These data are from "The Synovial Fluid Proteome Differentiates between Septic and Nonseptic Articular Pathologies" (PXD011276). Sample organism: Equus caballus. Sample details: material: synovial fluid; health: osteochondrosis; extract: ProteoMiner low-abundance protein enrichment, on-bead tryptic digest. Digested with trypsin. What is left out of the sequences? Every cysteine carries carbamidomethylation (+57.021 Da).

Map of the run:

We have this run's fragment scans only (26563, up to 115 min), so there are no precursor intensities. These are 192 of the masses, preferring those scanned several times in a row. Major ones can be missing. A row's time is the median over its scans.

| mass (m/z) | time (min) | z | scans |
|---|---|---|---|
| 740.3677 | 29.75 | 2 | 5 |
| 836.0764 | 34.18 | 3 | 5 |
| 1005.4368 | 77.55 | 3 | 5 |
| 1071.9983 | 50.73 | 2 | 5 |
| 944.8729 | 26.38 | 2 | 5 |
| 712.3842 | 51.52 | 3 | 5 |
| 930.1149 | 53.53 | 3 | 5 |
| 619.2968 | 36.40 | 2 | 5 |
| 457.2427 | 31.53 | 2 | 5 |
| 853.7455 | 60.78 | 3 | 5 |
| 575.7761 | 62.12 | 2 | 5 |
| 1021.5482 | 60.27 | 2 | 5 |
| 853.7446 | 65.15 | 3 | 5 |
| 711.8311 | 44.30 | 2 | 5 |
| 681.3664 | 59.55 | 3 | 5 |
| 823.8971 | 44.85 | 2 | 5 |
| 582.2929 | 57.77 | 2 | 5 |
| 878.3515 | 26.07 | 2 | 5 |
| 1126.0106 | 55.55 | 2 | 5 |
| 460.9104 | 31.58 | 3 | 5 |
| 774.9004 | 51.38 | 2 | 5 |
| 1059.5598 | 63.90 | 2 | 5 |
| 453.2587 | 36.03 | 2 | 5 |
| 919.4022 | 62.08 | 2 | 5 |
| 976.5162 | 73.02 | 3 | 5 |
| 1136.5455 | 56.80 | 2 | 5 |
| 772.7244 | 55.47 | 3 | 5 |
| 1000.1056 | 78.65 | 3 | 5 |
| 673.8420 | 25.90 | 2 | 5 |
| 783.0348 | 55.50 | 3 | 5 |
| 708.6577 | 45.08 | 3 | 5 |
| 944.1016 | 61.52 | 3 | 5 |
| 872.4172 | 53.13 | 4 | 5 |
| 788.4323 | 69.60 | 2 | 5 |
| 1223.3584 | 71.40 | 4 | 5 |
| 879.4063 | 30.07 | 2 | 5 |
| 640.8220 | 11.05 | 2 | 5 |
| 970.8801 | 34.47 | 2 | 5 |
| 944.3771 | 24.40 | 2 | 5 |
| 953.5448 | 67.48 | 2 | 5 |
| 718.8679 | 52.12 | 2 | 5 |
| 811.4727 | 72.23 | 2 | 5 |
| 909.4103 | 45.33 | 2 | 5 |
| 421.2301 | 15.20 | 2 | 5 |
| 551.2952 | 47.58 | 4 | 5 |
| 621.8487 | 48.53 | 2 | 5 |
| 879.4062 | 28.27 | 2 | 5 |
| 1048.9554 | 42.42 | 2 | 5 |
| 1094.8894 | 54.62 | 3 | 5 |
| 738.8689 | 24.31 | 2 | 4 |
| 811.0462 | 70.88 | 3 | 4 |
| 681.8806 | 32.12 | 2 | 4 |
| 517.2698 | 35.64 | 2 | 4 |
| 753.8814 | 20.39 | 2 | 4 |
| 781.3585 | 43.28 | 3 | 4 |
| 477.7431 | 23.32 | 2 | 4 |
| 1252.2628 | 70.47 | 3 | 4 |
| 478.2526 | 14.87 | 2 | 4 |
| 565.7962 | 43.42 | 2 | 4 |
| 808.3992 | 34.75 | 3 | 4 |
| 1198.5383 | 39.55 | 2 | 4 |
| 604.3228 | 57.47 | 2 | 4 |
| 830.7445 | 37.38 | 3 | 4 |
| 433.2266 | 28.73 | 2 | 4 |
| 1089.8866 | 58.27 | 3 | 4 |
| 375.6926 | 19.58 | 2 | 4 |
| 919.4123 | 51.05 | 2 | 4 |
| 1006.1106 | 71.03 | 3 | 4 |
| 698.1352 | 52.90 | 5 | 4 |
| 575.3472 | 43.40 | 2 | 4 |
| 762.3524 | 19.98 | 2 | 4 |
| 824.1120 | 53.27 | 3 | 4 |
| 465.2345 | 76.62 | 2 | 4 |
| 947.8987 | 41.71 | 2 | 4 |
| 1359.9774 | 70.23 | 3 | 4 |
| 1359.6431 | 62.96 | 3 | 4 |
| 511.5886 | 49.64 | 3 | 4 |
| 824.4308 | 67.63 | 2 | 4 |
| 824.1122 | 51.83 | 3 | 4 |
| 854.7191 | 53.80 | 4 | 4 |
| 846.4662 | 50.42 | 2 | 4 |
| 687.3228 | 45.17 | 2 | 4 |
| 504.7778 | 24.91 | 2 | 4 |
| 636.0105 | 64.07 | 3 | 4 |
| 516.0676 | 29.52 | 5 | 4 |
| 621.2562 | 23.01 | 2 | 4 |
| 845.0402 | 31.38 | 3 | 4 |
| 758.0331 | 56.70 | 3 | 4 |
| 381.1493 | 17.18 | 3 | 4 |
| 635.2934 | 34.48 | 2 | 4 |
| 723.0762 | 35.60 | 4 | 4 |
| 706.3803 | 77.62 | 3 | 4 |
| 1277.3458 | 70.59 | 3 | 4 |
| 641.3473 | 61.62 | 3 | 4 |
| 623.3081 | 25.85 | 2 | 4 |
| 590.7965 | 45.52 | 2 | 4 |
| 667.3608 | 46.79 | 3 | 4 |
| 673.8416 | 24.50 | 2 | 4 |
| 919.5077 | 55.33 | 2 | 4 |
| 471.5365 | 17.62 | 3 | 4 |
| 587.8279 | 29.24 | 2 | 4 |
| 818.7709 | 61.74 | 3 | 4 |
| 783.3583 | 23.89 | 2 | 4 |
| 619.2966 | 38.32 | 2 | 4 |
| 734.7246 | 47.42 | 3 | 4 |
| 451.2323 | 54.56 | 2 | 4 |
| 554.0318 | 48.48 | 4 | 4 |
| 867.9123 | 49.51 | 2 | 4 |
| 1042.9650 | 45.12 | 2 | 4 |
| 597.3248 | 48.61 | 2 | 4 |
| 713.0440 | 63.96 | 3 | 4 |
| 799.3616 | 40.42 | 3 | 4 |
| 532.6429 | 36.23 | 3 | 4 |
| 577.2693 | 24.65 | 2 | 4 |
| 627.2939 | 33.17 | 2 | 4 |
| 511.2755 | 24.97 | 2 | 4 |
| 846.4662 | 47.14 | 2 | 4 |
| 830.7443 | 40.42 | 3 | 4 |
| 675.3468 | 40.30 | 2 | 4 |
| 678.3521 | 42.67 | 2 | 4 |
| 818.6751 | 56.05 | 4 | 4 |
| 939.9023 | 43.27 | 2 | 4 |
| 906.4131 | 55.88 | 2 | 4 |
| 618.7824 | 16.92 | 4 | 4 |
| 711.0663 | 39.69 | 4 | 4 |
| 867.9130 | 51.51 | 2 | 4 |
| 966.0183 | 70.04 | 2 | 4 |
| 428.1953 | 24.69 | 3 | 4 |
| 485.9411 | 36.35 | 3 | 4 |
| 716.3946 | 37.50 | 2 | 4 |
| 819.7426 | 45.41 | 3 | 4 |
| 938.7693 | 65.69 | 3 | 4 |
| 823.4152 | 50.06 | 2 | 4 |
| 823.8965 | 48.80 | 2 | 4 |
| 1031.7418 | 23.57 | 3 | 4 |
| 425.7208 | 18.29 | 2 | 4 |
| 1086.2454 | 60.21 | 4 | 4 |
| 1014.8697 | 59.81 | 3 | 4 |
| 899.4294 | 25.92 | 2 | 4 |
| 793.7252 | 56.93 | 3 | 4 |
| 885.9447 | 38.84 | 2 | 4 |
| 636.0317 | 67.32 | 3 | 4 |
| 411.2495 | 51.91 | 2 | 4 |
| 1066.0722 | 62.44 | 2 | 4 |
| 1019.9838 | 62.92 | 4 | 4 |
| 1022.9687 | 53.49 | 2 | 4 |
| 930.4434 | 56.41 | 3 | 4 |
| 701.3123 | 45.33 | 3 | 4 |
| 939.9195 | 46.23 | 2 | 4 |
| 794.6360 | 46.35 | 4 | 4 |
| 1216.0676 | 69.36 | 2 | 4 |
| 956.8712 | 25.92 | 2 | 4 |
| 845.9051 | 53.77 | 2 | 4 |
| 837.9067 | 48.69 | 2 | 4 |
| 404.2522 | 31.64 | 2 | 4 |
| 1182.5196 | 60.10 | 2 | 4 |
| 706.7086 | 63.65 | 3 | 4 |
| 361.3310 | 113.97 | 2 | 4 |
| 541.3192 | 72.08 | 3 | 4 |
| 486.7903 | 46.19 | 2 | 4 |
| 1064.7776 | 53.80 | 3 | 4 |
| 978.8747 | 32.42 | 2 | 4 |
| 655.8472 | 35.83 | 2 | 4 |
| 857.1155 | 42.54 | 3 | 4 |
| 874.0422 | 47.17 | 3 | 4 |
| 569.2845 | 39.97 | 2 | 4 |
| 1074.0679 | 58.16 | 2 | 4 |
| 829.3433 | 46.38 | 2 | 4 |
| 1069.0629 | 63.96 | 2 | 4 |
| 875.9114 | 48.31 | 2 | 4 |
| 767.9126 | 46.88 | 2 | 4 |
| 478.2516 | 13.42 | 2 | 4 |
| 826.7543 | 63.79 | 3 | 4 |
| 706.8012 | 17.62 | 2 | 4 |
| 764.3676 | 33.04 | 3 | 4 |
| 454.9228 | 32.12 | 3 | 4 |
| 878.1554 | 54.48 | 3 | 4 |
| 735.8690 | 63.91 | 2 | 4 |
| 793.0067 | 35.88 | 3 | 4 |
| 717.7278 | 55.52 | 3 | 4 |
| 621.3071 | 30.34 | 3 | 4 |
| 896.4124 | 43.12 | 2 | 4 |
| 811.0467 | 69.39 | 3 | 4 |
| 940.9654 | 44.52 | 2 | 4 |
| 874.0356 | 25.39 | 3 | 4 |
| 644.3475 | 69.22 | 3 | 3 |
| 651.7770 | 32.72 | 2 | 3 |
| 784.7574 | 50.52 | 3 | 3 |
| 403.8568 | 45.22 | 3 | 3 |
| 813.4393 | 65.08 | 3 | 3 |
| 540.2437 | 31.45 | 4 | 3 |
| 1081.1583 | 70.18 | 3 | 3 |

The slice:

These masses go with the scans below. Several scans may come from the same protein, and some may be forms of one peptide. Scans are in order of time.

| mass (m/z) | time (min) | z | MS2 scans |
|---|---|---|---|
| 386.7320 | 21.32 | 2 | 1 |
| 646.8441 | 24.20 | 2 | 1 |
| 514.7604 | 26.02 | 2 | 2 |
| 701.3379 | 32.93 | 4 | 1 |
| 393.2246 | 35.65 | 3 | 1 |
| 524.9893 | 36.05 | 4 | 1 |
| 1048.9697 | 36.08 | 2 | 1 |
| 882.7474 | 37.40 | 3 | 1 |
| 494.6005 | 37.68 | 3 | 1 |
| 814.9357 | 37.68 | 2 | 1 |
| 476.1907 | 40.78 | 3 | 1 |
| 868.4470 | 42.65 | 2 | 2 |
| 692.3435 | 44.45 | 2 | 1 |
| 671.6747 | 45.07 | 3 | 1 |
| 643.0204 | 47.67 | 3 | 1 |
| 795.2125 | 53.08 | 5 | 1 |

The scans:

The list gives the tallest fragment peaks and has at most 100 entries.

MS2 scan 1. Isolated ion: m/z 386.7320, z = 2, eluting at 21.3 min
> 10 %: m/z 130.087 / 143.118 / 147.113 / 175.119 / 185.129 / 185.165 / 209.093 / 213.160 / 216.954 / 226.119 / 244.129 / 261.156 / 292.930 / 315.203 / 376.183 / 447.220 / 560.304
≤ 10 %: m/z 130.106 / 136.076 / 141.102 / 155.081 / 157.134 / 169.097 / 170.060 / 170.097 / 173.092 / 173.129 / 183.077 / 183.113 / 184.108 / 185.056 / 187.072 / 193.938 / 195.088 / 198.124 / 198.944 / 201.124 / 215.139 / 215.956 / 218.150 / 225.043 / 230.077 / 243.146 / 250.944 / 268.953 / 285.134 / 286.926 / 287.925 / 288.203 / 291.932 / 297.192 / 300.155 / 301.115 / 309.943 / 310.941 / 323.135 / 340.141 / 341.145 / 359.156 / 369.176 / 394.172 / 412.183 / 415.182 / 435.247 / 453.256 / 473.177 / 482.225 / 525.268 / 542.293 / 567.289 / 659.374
Candidate peptides:
  IVLADNK (confidence 0.99)
Source protein: Joining chain of multimeric IgA and IgM (A0A9L0RV55)
Identified fragments:
m/z 130.087: y1-NH3
m/z 147.113: y1
m/z 157.134: int. LA-CO
m/z 185.129: int. LA
m/z 185.165: a2
m/z 187.072: int. AD
m/z 213.160: b2
m/z 230.077: int. DN
m/z 243.146: y2-H2O
m/z 244.129: y2-NH3
m/z 261.156: y2
m/z 300.155: int. LAD
m/z 301.115: int. ADN
m/z 359.156: y3-NH3
m/z 376.183: y3
m/z 447.220: y4
m/z 542.293: y5-H2O
m/z 560.304: y5
m/z 659.374: y6

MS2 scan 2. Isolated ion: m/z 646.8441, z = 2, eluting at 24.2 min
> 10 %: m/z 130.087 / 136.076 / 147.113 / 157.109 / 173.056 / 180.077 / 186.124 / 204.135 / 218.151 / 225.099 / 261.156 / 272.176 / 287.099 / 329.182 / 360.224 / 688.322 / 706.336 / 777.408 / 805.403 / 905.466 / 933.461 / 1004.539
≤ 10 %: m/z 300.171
Candidate peptides:
  RPYMASVQVGGK (confidence 0.99)
Source protein: Complement factor D (A0A3Q2LBP6)
Identified fragments:
m/z 130.087: y1-NH3
m/z 136.076: imm Y
m/z 147.113: y1
m/z 186.124: y2-H2O
m/z 204.135: y2
m/z 261.156: y3
m/z 329.182: y7-NH3^2
m/z 360.224: y4
m/z 688.322: b6-H2O
m/z 706.336: b6
m/z 777.408: a7
m/z 805.403: b7
m/z 905.466: a8
m/z 933.461: b8

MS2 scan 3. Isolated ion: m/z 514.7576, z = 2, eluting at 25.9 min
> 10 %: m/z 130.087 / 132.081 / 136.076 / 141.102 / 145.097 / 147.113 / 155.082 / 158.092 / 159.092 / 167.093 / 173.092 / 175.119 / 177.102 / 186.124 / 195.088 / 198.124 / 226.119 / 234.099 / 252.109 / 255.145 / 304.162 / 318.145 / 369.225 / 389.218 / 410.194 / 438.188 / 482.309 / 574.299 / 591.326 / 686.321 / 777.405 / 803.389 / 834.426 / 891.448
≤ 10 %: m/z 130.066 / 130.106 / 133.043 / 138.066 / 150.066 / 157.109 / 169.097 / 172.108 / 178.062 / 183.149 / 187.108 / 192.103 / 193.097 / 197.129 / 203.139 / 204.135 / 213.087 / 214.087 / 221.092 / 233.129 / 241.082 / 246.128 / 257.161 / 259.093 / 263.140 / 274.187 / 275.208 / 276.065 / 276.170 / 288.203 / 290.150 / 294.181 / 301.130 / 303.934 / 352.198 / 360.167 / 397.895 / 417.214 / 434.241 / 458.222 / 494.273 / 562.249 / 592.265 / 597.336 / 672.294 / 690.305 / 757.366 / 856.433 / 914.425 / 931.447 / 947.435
Candidate peptides:
  HGGWPGYVR (confidence 0.99)
Source protein: Heat shock protein beta-1 (HSPB1, A0A3Q2GTN6)
Identified fragments:
m/z 136.076: imm Y
m/z 155.082: int. PG
m/z 157.109: y1-H2O
m/z 158.092: y1-NH3
m/z 159.092: imm W
m/z 167.093: a2
m/z 175.119: y1
m/z 193.097: int. GY-CO
m/z 195.088: b2
m/z 221.092: int. GY
m/z 234.099: b3-H2O
m/z 252.109: b3
m/z 257.161: y2-NH3
m/z 263.140: int. YV
m/z 274.187: y2
m/z 301.130: int. GGW
m/z 318.145: int. PGY
m/z 410.194: a4
m/z 417.214: int. PGYV
m/z 438.188: b4
m/z 494.273: y4
m/z 574.299: y5-NH3
m/z 591.326: y5
m/z 592.265: b6
m/z 777.405: y6
m/z 834.426: y7
m/z 891.448: y8

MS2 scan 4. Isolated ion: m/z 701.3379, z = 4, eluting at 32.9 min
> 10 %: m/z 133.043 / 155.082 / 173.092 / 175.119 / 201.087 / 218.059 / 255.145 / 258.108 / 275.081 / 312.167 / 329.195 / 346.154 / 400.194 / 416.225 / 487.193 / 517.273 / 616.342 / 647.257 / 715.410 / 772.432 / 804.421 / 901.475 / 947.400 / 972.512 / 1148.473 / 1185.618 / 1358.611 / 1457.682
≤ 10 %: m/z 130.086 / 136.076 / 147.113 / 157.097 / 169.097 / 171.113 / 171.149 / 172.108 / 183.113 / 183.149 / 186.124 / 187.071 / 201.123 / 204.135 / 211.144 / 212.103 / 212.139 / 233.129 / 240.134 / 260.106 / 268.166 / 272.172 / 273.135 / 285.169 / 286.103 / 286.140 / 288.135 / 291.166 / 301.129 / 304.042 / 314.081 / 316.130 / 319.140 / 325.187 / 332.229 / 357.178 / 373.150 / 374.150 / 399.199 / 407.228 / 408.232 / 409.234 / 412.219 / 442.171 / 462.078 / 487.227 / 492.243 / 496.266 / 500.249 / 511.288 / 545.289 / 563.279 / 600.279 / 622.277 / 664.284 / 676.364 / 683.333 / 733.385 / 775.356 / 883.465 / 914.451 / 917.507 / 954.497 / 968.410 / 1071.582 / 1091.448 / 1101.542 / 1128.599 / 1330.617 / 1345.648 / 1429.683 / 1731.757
Candidate peptides:
  RQDSCKGDSGGPLVCGGVAEGVVTSGPR (confidence 0.99)
Source protein: Complement factor D (A0A3Q2LBP6)
Identified fragments:
m/z 133.043: imm C(cam)
m/z 155.082: int. GP
m/z 157.097: int. GV
m/z 171.113: int. VA
m/z 173.092: int. AE-CO
m/z 175.119: y1
m/z 183.113: int. VT-H2O
m/z 183.149: int. PL-CO
m/z 186.124: int. KG
m/z 187.071: int. EG
m/z 201.087: int. AE
m/z 201.123: int. VT
m/z 211.144: int. PL
m/z 212.103: int. GGP
m/z 218.059: int. CG
m/z 255.145: y2-NH3
m/z 258.108: int. AEG
m/z 260.106: int. VC
m/z 268.166: int. GPL
m/z 272.172: y2
m/z 275.081: int. CGG
m/z 285.169: b2
m/z 286.140: int. EGV
m/z 312.167: y3-NH3
m/z 325.187: int. GGPL
m/z 329.195: y3
m/z 346.154: int. CKG
m/z 357.178: int. GVAE
m/z 374.150: int. VCGG
m/z 399.199: y4-NH3
m/z 400.194: b3
m/z 416.225: y4
m/z 487.227: b4
m/z 500.249: y5-NH3
m/z 517.273: y5
m/z 616.342: y6
m/z 647.257: b5
m/z 715.410: y7
m/z 772.432: y8
m/z 775.356: b6
m/z 883.465: y9-H2O
m/z 901.475: y9
m/z 947.400: b8
m/z 954.497: y10-H2O
m/z 972.512: y10
m/z 1071.582: y11
m/z 1091.448: b10
m/z 1128.599: y12
m/z 1148.473: b11
m/z 1185.618: y13
m/z 1330.617: a13
m/z 1345.648: y14
m/z 1358.611: b13
m/z 1429.683: a14
m/z 1457.682: b14
m/z 1731.757: b17

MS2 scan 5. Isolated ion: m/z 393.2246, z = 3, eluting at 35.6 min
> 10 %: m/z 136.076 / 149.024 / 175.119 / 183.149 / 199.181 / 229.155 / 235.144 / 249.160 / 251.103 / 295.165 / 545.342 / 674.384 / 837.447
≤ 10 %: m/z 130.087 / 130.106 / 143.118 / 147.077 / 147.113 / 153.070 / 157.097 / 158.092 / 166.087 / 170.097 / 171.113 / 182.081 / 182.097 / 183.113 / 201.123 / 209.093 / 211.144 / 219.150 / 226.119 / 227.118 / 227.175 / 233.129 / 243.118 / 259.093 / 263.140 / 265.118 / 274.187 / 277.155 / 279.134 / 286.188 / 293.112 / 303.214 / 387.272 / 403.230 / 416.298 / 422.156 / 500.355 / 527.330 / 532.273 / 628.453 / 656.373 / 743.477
Candidate peptides:
  GVDYDKLIVR (confidence 0.99)
Source protein: Tryptophan--tRNA ligase, cytoplasmic (WARS1, A0A9L0R368)
Identified fragments:
m/z 136.076: imm Y
m/z 157.097: b2
m/z 158.092: y1-NH3
m/z 175.119: y1
m/z 274.187: y2
m/z 387.272: y3
m/z 500.355: y4
m/z 628.453: y5
m/z 743.477: y6

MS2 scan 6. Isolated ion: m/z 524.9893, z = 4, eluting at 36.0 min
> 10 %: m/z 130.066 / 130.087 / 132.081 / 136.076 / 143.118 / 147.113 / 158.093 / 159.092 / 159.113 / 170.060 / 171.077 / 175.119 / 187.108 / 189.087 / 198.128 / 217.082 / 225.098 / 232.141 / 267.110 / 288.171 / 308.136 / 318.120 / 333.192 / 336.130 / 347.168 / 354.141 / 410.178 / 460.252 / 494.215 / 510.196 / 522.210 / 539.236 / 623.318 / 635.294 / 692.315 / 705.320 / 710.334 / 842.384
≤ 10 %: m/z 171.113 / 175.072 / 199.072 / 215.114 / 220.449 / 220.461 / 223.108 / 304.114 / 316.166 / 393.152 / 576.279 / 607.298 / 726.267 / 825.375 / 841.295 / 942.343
Candidate peptides:
  ESHWIGLTDSEHENEWK (confidence 0.99)
Source protein: Collectin-12 (COLEC12, A0A9L0TQZ5)
Identified fragments:
m/z 130.087: y1-NH3
m/z 147.113: y1
m/z 159.092: imm W
m/z 189.087: a2
m/z 199.072: b2-H2O
m/z 217.082: b2
m/z 223.108: y3-NH3^2
m/z 304.114: int. TDS
m/z 316.166: y2-NH3
m/z 333.192: y2
m/z 336.130: b3-H2O
m/z 354.141: b3
m/z 510.196: int. EHEN
m/z 522.210: b4-H2O
m/z 576.279: y4
m/z 635.294: b5-H2O
m/z 692.315: b6-H2O
m/z 705.320: y5
m/z 842.384: y6

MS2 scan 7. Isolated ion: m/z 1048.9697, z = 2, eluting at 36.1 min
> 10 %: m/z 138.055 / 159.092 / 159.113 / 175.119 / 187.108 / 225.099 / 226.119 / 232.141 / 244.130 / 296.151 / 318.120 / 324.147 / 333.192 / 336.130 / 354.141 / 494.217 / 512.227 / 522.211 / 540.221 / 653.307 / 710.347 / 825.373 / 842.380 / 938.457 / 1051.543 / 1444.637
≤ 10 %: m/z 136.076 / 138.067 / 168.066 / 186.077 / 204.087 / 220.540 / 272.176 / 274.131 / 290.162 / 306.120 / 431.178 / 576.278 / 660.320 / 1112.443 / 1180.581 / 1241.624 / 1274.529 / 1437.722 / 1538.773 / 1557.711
Same neutral mass as scan 6, in a different charge state and at about the same time. Recurring here: scan 6's b3, y2, y4 and y6.
Candidate peptides:
  ESHWIGLTDSEHENEWK (confidence 0.90)
Source protein: Collectin-12 (COLEC12, A0A9L0TQZ5)
Identified fragments:
m/z 159.092: imm W
m/z 333.192: y2
m/z 336.130: b3-H2O
m/z 354.141: b3
m/z 512.227: a4
m/z 522.211: b4-H2O
m/z 540.221: b4
m/z 576.278: y4
m/z 653.307: b5
m/z 842.380: y6
m/z 1274.529: y10
m/z 1444.637: y12
m/z 1557.711: y13

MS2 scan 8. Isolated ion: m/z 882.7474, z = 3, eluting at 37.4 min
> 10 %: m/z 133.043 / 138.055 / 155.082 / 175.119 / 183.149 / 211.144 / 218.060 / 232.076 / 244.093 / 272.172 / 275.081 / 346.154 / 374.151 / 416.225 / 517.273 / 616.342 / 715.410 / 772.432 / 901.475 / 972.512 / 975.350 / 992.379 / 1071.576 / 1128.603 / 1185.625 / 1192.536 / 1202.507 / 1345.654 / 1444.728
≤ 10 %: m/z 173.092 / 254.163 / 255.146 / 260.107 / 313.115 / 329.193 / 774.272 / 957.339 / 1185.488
Against scan 4, the neutral mass is about 156.10 Da lighter. Shared peaks include scan 4's y7, y8, y9, y10, y11, y12, y13 and y14. Moved by the same mass: that scan's b3 to 244.093 (b2 here), b11 to 992.379 (b10 here), b13 to 1202.507 (b12 here).
Candidate peptides:
  QDSCKGDSGGPLVCGGVAEGVVTSGPR (confidence 0.99)
Source protein: Complement factor D (A0A3Q2LBP6)
Identified fragments:
m/z 133.043: imm C(cam)
m/z 155.082: int. GP
m/z 175.119: y1
m/z 183.149: int. PL-CO
m/z 211.144: int. PL
m/z 218.060: int. CG
m/z 244.093: b2
m/z 254.163: y2-H2O
m/z 255.146: y2-NH3
m/z 260.107: int. VC
m/z 272.172: y2
m/z 275.081: int. CGG
m/z 313.115: b3-H2O
m/z 329.193: y3
m/z 346.154: int. CKG
m/z 374.151: int. VCGG
m/z 416.225: y4
m/z 517.273: y5
m/z 616.342: y6
m/z 715.410: y7
m/z 772.432: y8
m/z 774.272: b7-NH3
m/z 901.475: y9
m/z 972.512: y10
m/z 975.350: b10-NH3
m/z 992.379: b10
m/z 1071.576: y11
m/z 1128.603: y12
m/z 1185.488: b12-NH3
m/z 1185.625: y13
m/z 1202.507: b12
m/z 1345.654: y14
m/z 1444.728: y15

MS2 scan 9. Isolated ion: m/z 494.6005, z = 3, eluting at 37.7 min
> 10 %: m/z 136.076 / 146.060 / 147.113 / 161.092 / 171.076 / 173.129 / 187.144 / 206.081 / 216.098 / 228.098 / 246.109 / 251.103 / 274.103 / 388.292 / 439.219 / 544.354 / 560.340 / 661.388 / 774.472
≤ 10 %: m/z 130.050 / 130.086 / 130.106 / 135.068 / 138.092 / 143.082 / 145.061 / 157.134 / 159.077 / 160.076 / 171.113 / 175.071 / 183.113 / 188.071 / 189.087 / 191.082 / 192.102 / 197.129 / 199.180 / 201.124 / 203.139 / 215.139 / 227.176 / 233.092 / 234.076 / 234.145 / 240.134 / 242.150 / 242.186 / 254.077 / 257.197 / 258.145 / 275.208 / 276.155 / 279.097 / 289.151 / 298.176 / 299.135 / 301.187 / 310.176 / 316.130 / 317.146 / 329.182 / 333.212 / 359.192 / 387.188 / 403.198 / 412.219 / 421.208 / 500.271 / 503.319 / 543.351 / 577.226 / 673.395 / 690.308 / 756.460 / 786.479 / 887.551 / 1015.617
Candidate peptides:
  DYTSGALLTGDLKK (confidence 0.99)
Source protein: Tryptophan--tRNA ligase, cytoplasmic (WARS1, A0A9L0R368)
Identified fragments:
m/z 130.086: y1-NH3
m/z 136.076: imm Y
m/z 145.061: int. SG
m/z 147.113: y1
m/z 159.077: int. TG
m/z 161.092: int. TS-CO
m/z 171.076: int. TS-H2O
m/z 187.144: int. LT-CO
m/z 189.087: int. TS
m/z 197.129: int. LT-H2O
m/z 199.180: int. LL-CO
m/z 215.139: int. LT
m/z 216.098: int. SGA
m/z 227.176: int. LL
m/z 228.098: int. TSG-H2O
m/z 242.150: int. GAL
m/z 242.186: int. LK
m/z 246.109: int. TSG
m/z 251.103: a2
m/z 257.197: y2-H2O
m/z 274.103: int. TGD
m/z 275.208: y2
m/z 279.097: b2
m/z 317.146: int. TSGA
m/z 329.182: int. SGAL
m/z 387.188: int. LTGD
m/z 388.292: y3
m/z 503.319: y4
m/z 560.340: y5
m/z 577.226: b6-H2O
m/z 661.388: y6
m/z 690.308: b7-H2O
m/z 756.460: y7-H2O
m/z 774.472: y7
m/z 887.551: y8
m/z 1015.617: y10

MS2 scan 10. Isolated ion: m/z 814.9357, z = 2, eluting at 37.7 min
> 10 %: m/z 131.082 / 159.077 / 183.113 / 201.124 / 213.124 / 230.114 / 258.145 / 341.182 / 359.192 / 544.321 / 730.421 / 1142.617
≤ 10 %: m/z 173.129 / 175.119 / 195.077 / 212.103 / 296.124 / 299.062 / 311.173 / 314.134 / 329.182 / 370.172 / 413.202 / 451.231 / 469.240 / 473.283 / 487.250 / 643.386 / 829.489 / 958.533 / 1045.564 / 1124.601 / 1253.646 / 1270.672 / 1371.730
Candidate peptides:
  SAVTQPSEVSVALGQR (confidence 0.99)
Source protein: Immmunoglobulin lambda light chain variable region (IGL, A0A0A1E435)
Identified fragments:
m/z 131.082: a2
m/z 159.077: b2
m/z 173.129: int. VT-CO
m/z 175.119: y1
m/z 183.113: int. VT-H2O
m/z 201.124: int. VT
m/z 212.103: int. TQ-H2O
m/z 230.114: int. TQ
m/z 258.145: b3
m/z 296.124: int. PSE-H2O
m/z 311.173: int. VTQ-H2O
m/z 314.134: int. PSE
m/z 329.182: int. VTQ
m/z 341.182: b4-H2O
m/z 359.192: b4
m/z 413.202: int. PSEV
m/z 469.240: b5-H2O
m/z 473.283: y4
m/z 487.250: b5
m/z 544.321: y5
m/z 643.386: y6
m/z 730.421: y7
m/z 829.489: y8
m/z 958.533: y9
m/z 1045.564: y10
m/z 1124.601: y11-H2O
m/z 1142.617: y11
m/z 1253.646: y12-NH3
m/z 1270.672: y12
m/z 1371.730: y13

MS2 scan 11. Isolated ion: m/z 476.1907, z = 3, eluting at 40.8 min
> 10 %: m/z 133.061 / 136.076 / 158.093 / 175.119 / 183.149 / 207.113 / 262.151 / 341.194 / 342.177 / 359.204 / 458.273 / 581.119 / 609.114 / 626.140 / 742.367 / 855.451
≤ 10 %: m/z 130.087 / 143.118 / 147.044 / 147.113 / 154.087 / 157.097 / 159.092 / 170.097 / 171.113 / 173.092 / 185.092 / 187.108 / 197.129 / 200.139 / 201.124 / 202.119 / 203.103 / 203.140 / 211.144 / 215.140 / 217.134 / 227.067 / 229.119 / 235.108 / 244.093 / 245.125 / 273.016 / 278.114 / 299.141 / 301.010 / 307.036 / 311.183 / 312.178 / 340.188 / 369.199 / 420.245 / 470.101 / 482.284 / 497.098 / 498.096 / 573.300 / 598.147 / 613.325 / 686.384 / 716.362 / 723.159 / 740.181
Candidate peptides: none found

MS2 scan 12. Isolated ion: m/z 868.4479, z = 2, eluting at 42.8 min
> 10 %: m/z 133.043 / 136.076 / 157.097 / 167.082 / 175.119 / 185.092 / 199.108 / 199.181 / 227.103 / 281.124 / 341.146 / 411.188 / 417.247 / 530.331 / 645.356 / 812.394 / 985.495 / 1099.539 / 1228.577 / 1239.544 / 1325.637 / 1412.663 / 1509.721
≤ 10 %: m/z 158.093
Candidate peptides:
  IIPSPENPNEDILER (confidence 0.99)
Source protein: Joining chain of multimeric IgA and IgM (A0A9L0RV55)
Identified fragments:
m/z 157.097: int. PS-CO
m/z 158.093: y1-NH3
m/z 167.082: int. PS-H2O
m/z 175.119: y1
m/z 185.092: int. PS
m/z 199.108: int. PE-CO
m/z 199.181: a2
m/z 227.103: int. PE
m/z 341.146: int. PEN
m/z 411.188: int. PSPE
m/z 417.247: y3
m/z 530.331: y4
m/z 645.356: y5
m/z 985.495: y8
m/z 1099.539: y9
m/z 1228.577: y10
m/z 1325.637: y11
m/z 1412.663: y12
m/z 1509.721: y13

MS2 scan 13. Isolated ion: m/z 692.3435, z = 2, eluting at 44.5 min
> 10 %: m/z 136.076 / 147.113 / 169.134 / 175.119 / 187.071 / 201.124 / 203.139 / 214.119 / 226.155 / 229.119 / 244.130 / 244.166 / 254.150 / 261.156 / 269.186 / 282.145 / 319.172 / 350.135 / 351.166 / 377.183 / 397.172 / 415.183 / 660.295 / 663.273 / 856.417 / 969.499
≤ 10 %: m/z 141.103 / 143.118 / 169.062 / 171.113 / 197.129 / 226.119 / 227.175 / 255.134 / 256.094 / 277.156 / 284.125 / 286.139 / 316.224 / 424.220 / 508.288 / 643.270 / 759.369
Candidate peptides:
  EGLDLPVPEDSGR (confidence 0.99)
Source protein: Beta-catenin-interacting protein 1 (CLSTN1, F7CPZ3)
Identified fragments:
m/z 143.118: int. GL-CO
m/z 169.062: b2-H2O
m/z 169.134: int. PV-CO
m/z 171.113: int. GL
m/z 175.119: y1
m/z 187.071: b2
m/z 197.129: int. PV
m/z 201.124: int. LD-CO
m/z 229.119: int. LD
m/z 282.145: b3-H2O
m/z 286.139: int. GLD
m/z 319.172: y3
m/z 397.172: b4-H2O
m/z 415.183: b4
m/z 643.270: y6-NH3
m/z 660.295: y6
m/z 759.369: y7
m/z 856.417: y8
m/z 969.499: y9

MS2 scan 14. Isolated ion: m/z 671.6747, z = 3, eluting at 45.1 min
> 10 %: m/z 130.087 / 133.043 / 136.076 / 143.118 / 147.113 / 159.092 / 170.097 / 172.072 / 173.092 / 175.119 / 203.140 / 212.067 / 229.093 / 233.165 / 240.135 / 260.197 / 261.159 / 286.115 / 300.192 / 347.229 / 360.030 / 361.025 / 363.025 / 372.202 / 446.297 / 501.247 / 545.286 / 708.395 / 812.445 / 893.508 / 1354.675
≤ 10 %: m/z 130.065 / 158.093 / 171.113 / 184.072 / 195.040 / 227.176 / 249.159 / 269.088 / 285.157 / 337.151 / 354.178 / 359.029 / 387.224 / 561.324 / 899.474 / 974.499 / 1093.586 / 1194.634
Candidate peptides:
  FLNNGICTAEGKFDVSLK (confidence 0.99)
Source protein: Complement factor I (CFI, A0A9L0RE17)
Identified fragments:
m/z 130.087: y1-NH3
m/z 133.043: imm C(cam)
m/z 147.113: y1
m/z 233.165: a2
m/z 260.197: y2
m/z 261.159: b2
m/z 285.157: int. NGI
m/z 286.115: int. NNG
m/z 300.192: int. VSL
m/z 347.229: y3
m/z 446.297: y4
m/z 561.324: y5
m/z 708.395: y6
m/z 893.508: y8
m/z 1093.586: y10
m/z 1194.634: y11
m/z 1354.675: y12

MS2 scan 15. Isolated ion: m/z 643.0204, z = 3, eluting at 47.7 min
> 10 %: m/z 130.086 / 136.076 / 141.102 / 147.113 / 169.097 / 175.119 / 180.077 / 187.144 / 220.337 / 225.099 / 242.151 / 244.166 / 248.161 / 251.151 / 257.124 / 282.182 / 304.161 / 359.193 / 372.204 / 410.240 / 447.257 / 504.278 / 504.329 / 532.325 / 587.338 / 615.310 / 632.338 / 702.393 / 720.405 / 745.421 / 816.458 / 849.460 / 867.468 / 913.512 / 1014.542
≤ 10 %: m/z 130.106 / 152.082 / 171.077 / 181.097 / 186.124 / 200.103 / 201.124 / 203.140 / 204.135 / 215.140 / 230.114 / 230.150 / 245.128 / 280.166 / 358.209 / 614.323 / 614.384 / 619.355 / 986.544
Candidate peptides:
  PALLHSTFFPALQGAQTK (confidence 0.99)
Source protein: Tryptophan--tRNA ligase, cytoplasmic (WARS1, A0A9L0R368)
Identified fragments:
m/z 130.086: y1-NH3
m/z 141.102: a2
m/z 147.113: y1
m/z 169.097: b2
m/z 200.103: int. AQ
m/z 225.099: int. HS
m/z 230.114: int. QT
m/z 230.150: y2-H2O
m/z 242.151: int. LQ
m/z 245.128: int. FP
m/z 248.161: y2
m/z 251.151: int. LH
m/z 257.124: int. QGA
m/z 282.182: b3
m/z 358.209: y3-H2O
m/z 359.193: y3-NH3
m/z 410.240: int. PALQ
m/z 447.257: y4
m/z 504.278: y5
m/z 504.329: a5
m/z 532.325: b5
m/z 614.323: y6-H2O
m/z 615.310: y6-NH3
m/z 619.355: b6
m/z 632.338: y6
m/z 702.393: b7-H2O
m/z 720.405: b7
m/z 745.421: y7
m/z 816.458: y8
m/z 849.460: b8-H2O
m/z 867.468: b8
m/z 913.512: y9
m/z 986.544: a9
m/z 1014.542: b9

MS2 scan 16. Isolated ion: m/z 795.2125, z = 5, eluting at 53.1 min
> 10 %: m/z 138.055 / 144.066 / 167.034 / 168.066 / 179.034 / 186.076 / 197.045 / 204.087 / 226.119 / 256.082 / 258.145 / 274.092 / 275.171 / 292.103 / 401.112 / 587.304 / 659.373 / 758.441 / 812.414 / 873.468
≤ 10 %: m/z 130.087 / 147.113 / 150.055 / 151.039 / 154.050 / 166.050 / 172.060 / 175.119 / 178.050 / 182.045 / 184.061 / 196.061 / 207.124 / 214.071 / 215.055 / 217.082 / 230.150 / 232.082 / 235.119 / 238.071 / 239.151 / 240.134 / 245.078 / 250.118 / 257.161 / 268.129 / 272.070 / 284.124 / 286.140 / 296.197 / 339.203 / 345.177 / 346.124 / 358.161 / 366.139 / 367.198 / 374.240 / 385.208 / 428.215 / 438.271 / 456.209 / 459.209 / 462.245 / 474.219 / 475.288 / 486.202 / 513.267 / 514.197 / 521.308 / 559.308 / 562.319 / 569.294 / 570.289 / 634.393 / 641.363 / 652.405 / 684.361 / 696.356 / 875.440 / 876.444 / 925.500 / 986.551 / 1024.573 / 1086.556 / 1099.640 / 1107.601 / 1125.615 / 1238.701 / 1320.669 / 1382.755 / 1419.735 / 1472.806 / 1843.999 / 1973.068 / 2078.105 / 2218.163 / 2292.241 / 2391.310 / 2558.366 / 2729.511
Candidate peptides: not identified

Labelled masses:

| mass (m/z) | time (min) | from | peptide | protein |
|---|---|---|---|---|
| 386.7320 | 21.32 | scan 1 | IVLADNK | Joining chain of multimeric IgA and IgM (A0A9L0RV55) |
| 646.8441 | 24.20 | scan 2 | RPYMASVQVGGK | Complement factor D (A0A3Q2LBP6) |
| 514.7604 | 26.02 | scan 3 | HGGWPGYVR | HSPB1 |
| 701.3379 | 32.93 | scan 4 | RQDSCKGDSGGPLVCGGVAEGVVTSGPR | Complement factor D (A0A3Q2LBP6) |
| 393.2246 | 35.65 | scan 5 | GVDYDKLIVR | WARS1 |
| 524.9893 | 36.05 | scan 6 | ESHWIGLTDSEHENEWK | COLEC12 |
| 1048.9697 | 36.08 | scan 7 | ESHWIGLTDSEHENEWK | COLEC12 |
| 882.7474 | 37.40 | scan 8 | QDSCKGDSGGPLVCGGVAEGVVTSGPR | Complement factor D (A0A3Q2LBP6) |
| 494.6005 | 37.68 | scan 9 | DYTSGALLTGDLKK | WARS1 |
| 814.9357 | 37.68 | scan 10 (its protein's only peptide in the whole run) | SAVTQPSEVSVALGQR | IGL (rests on one peptide) |
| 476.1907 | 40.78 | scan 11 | unassigned | - |
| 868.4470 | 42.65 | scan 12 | IIPSPENPNEDILER | Joining chain of multimeric IgA and IgM (A0A9L0RV55) |
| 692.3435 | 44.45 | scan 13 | EGLDLPVPEDSGR | CLSTN1 |
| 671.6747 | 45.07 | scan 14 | FLNNGICTAEGKFDVSLK | CFI |
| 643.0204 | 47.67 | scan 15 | PALLHSTFFPALQGAQTK | WARS1 |
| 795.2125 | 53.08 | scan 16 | unassigned | - |

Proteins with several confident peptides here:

- Scans 1 and 12: 2 peptides of Joining chain of multimeric IgA and IgM (A0A9L0RV55). These scans cover residues 222-228 and 238-252 of its 351 residues.
- Scans 2, 4 and 8: 3 peptides of Complement factor D (A0A3Q2LBP6). These scans cover residues 197-208 and 361-388 of its 419 residues.
- Scans 5, 9 and 15: 3 peptides of Tryptophan--tRNA ligase, cytoplasmic (WARS1, A0A9L0R368). These scans cover residues 92-101, 327-344 and 414-427 of its 466 residues.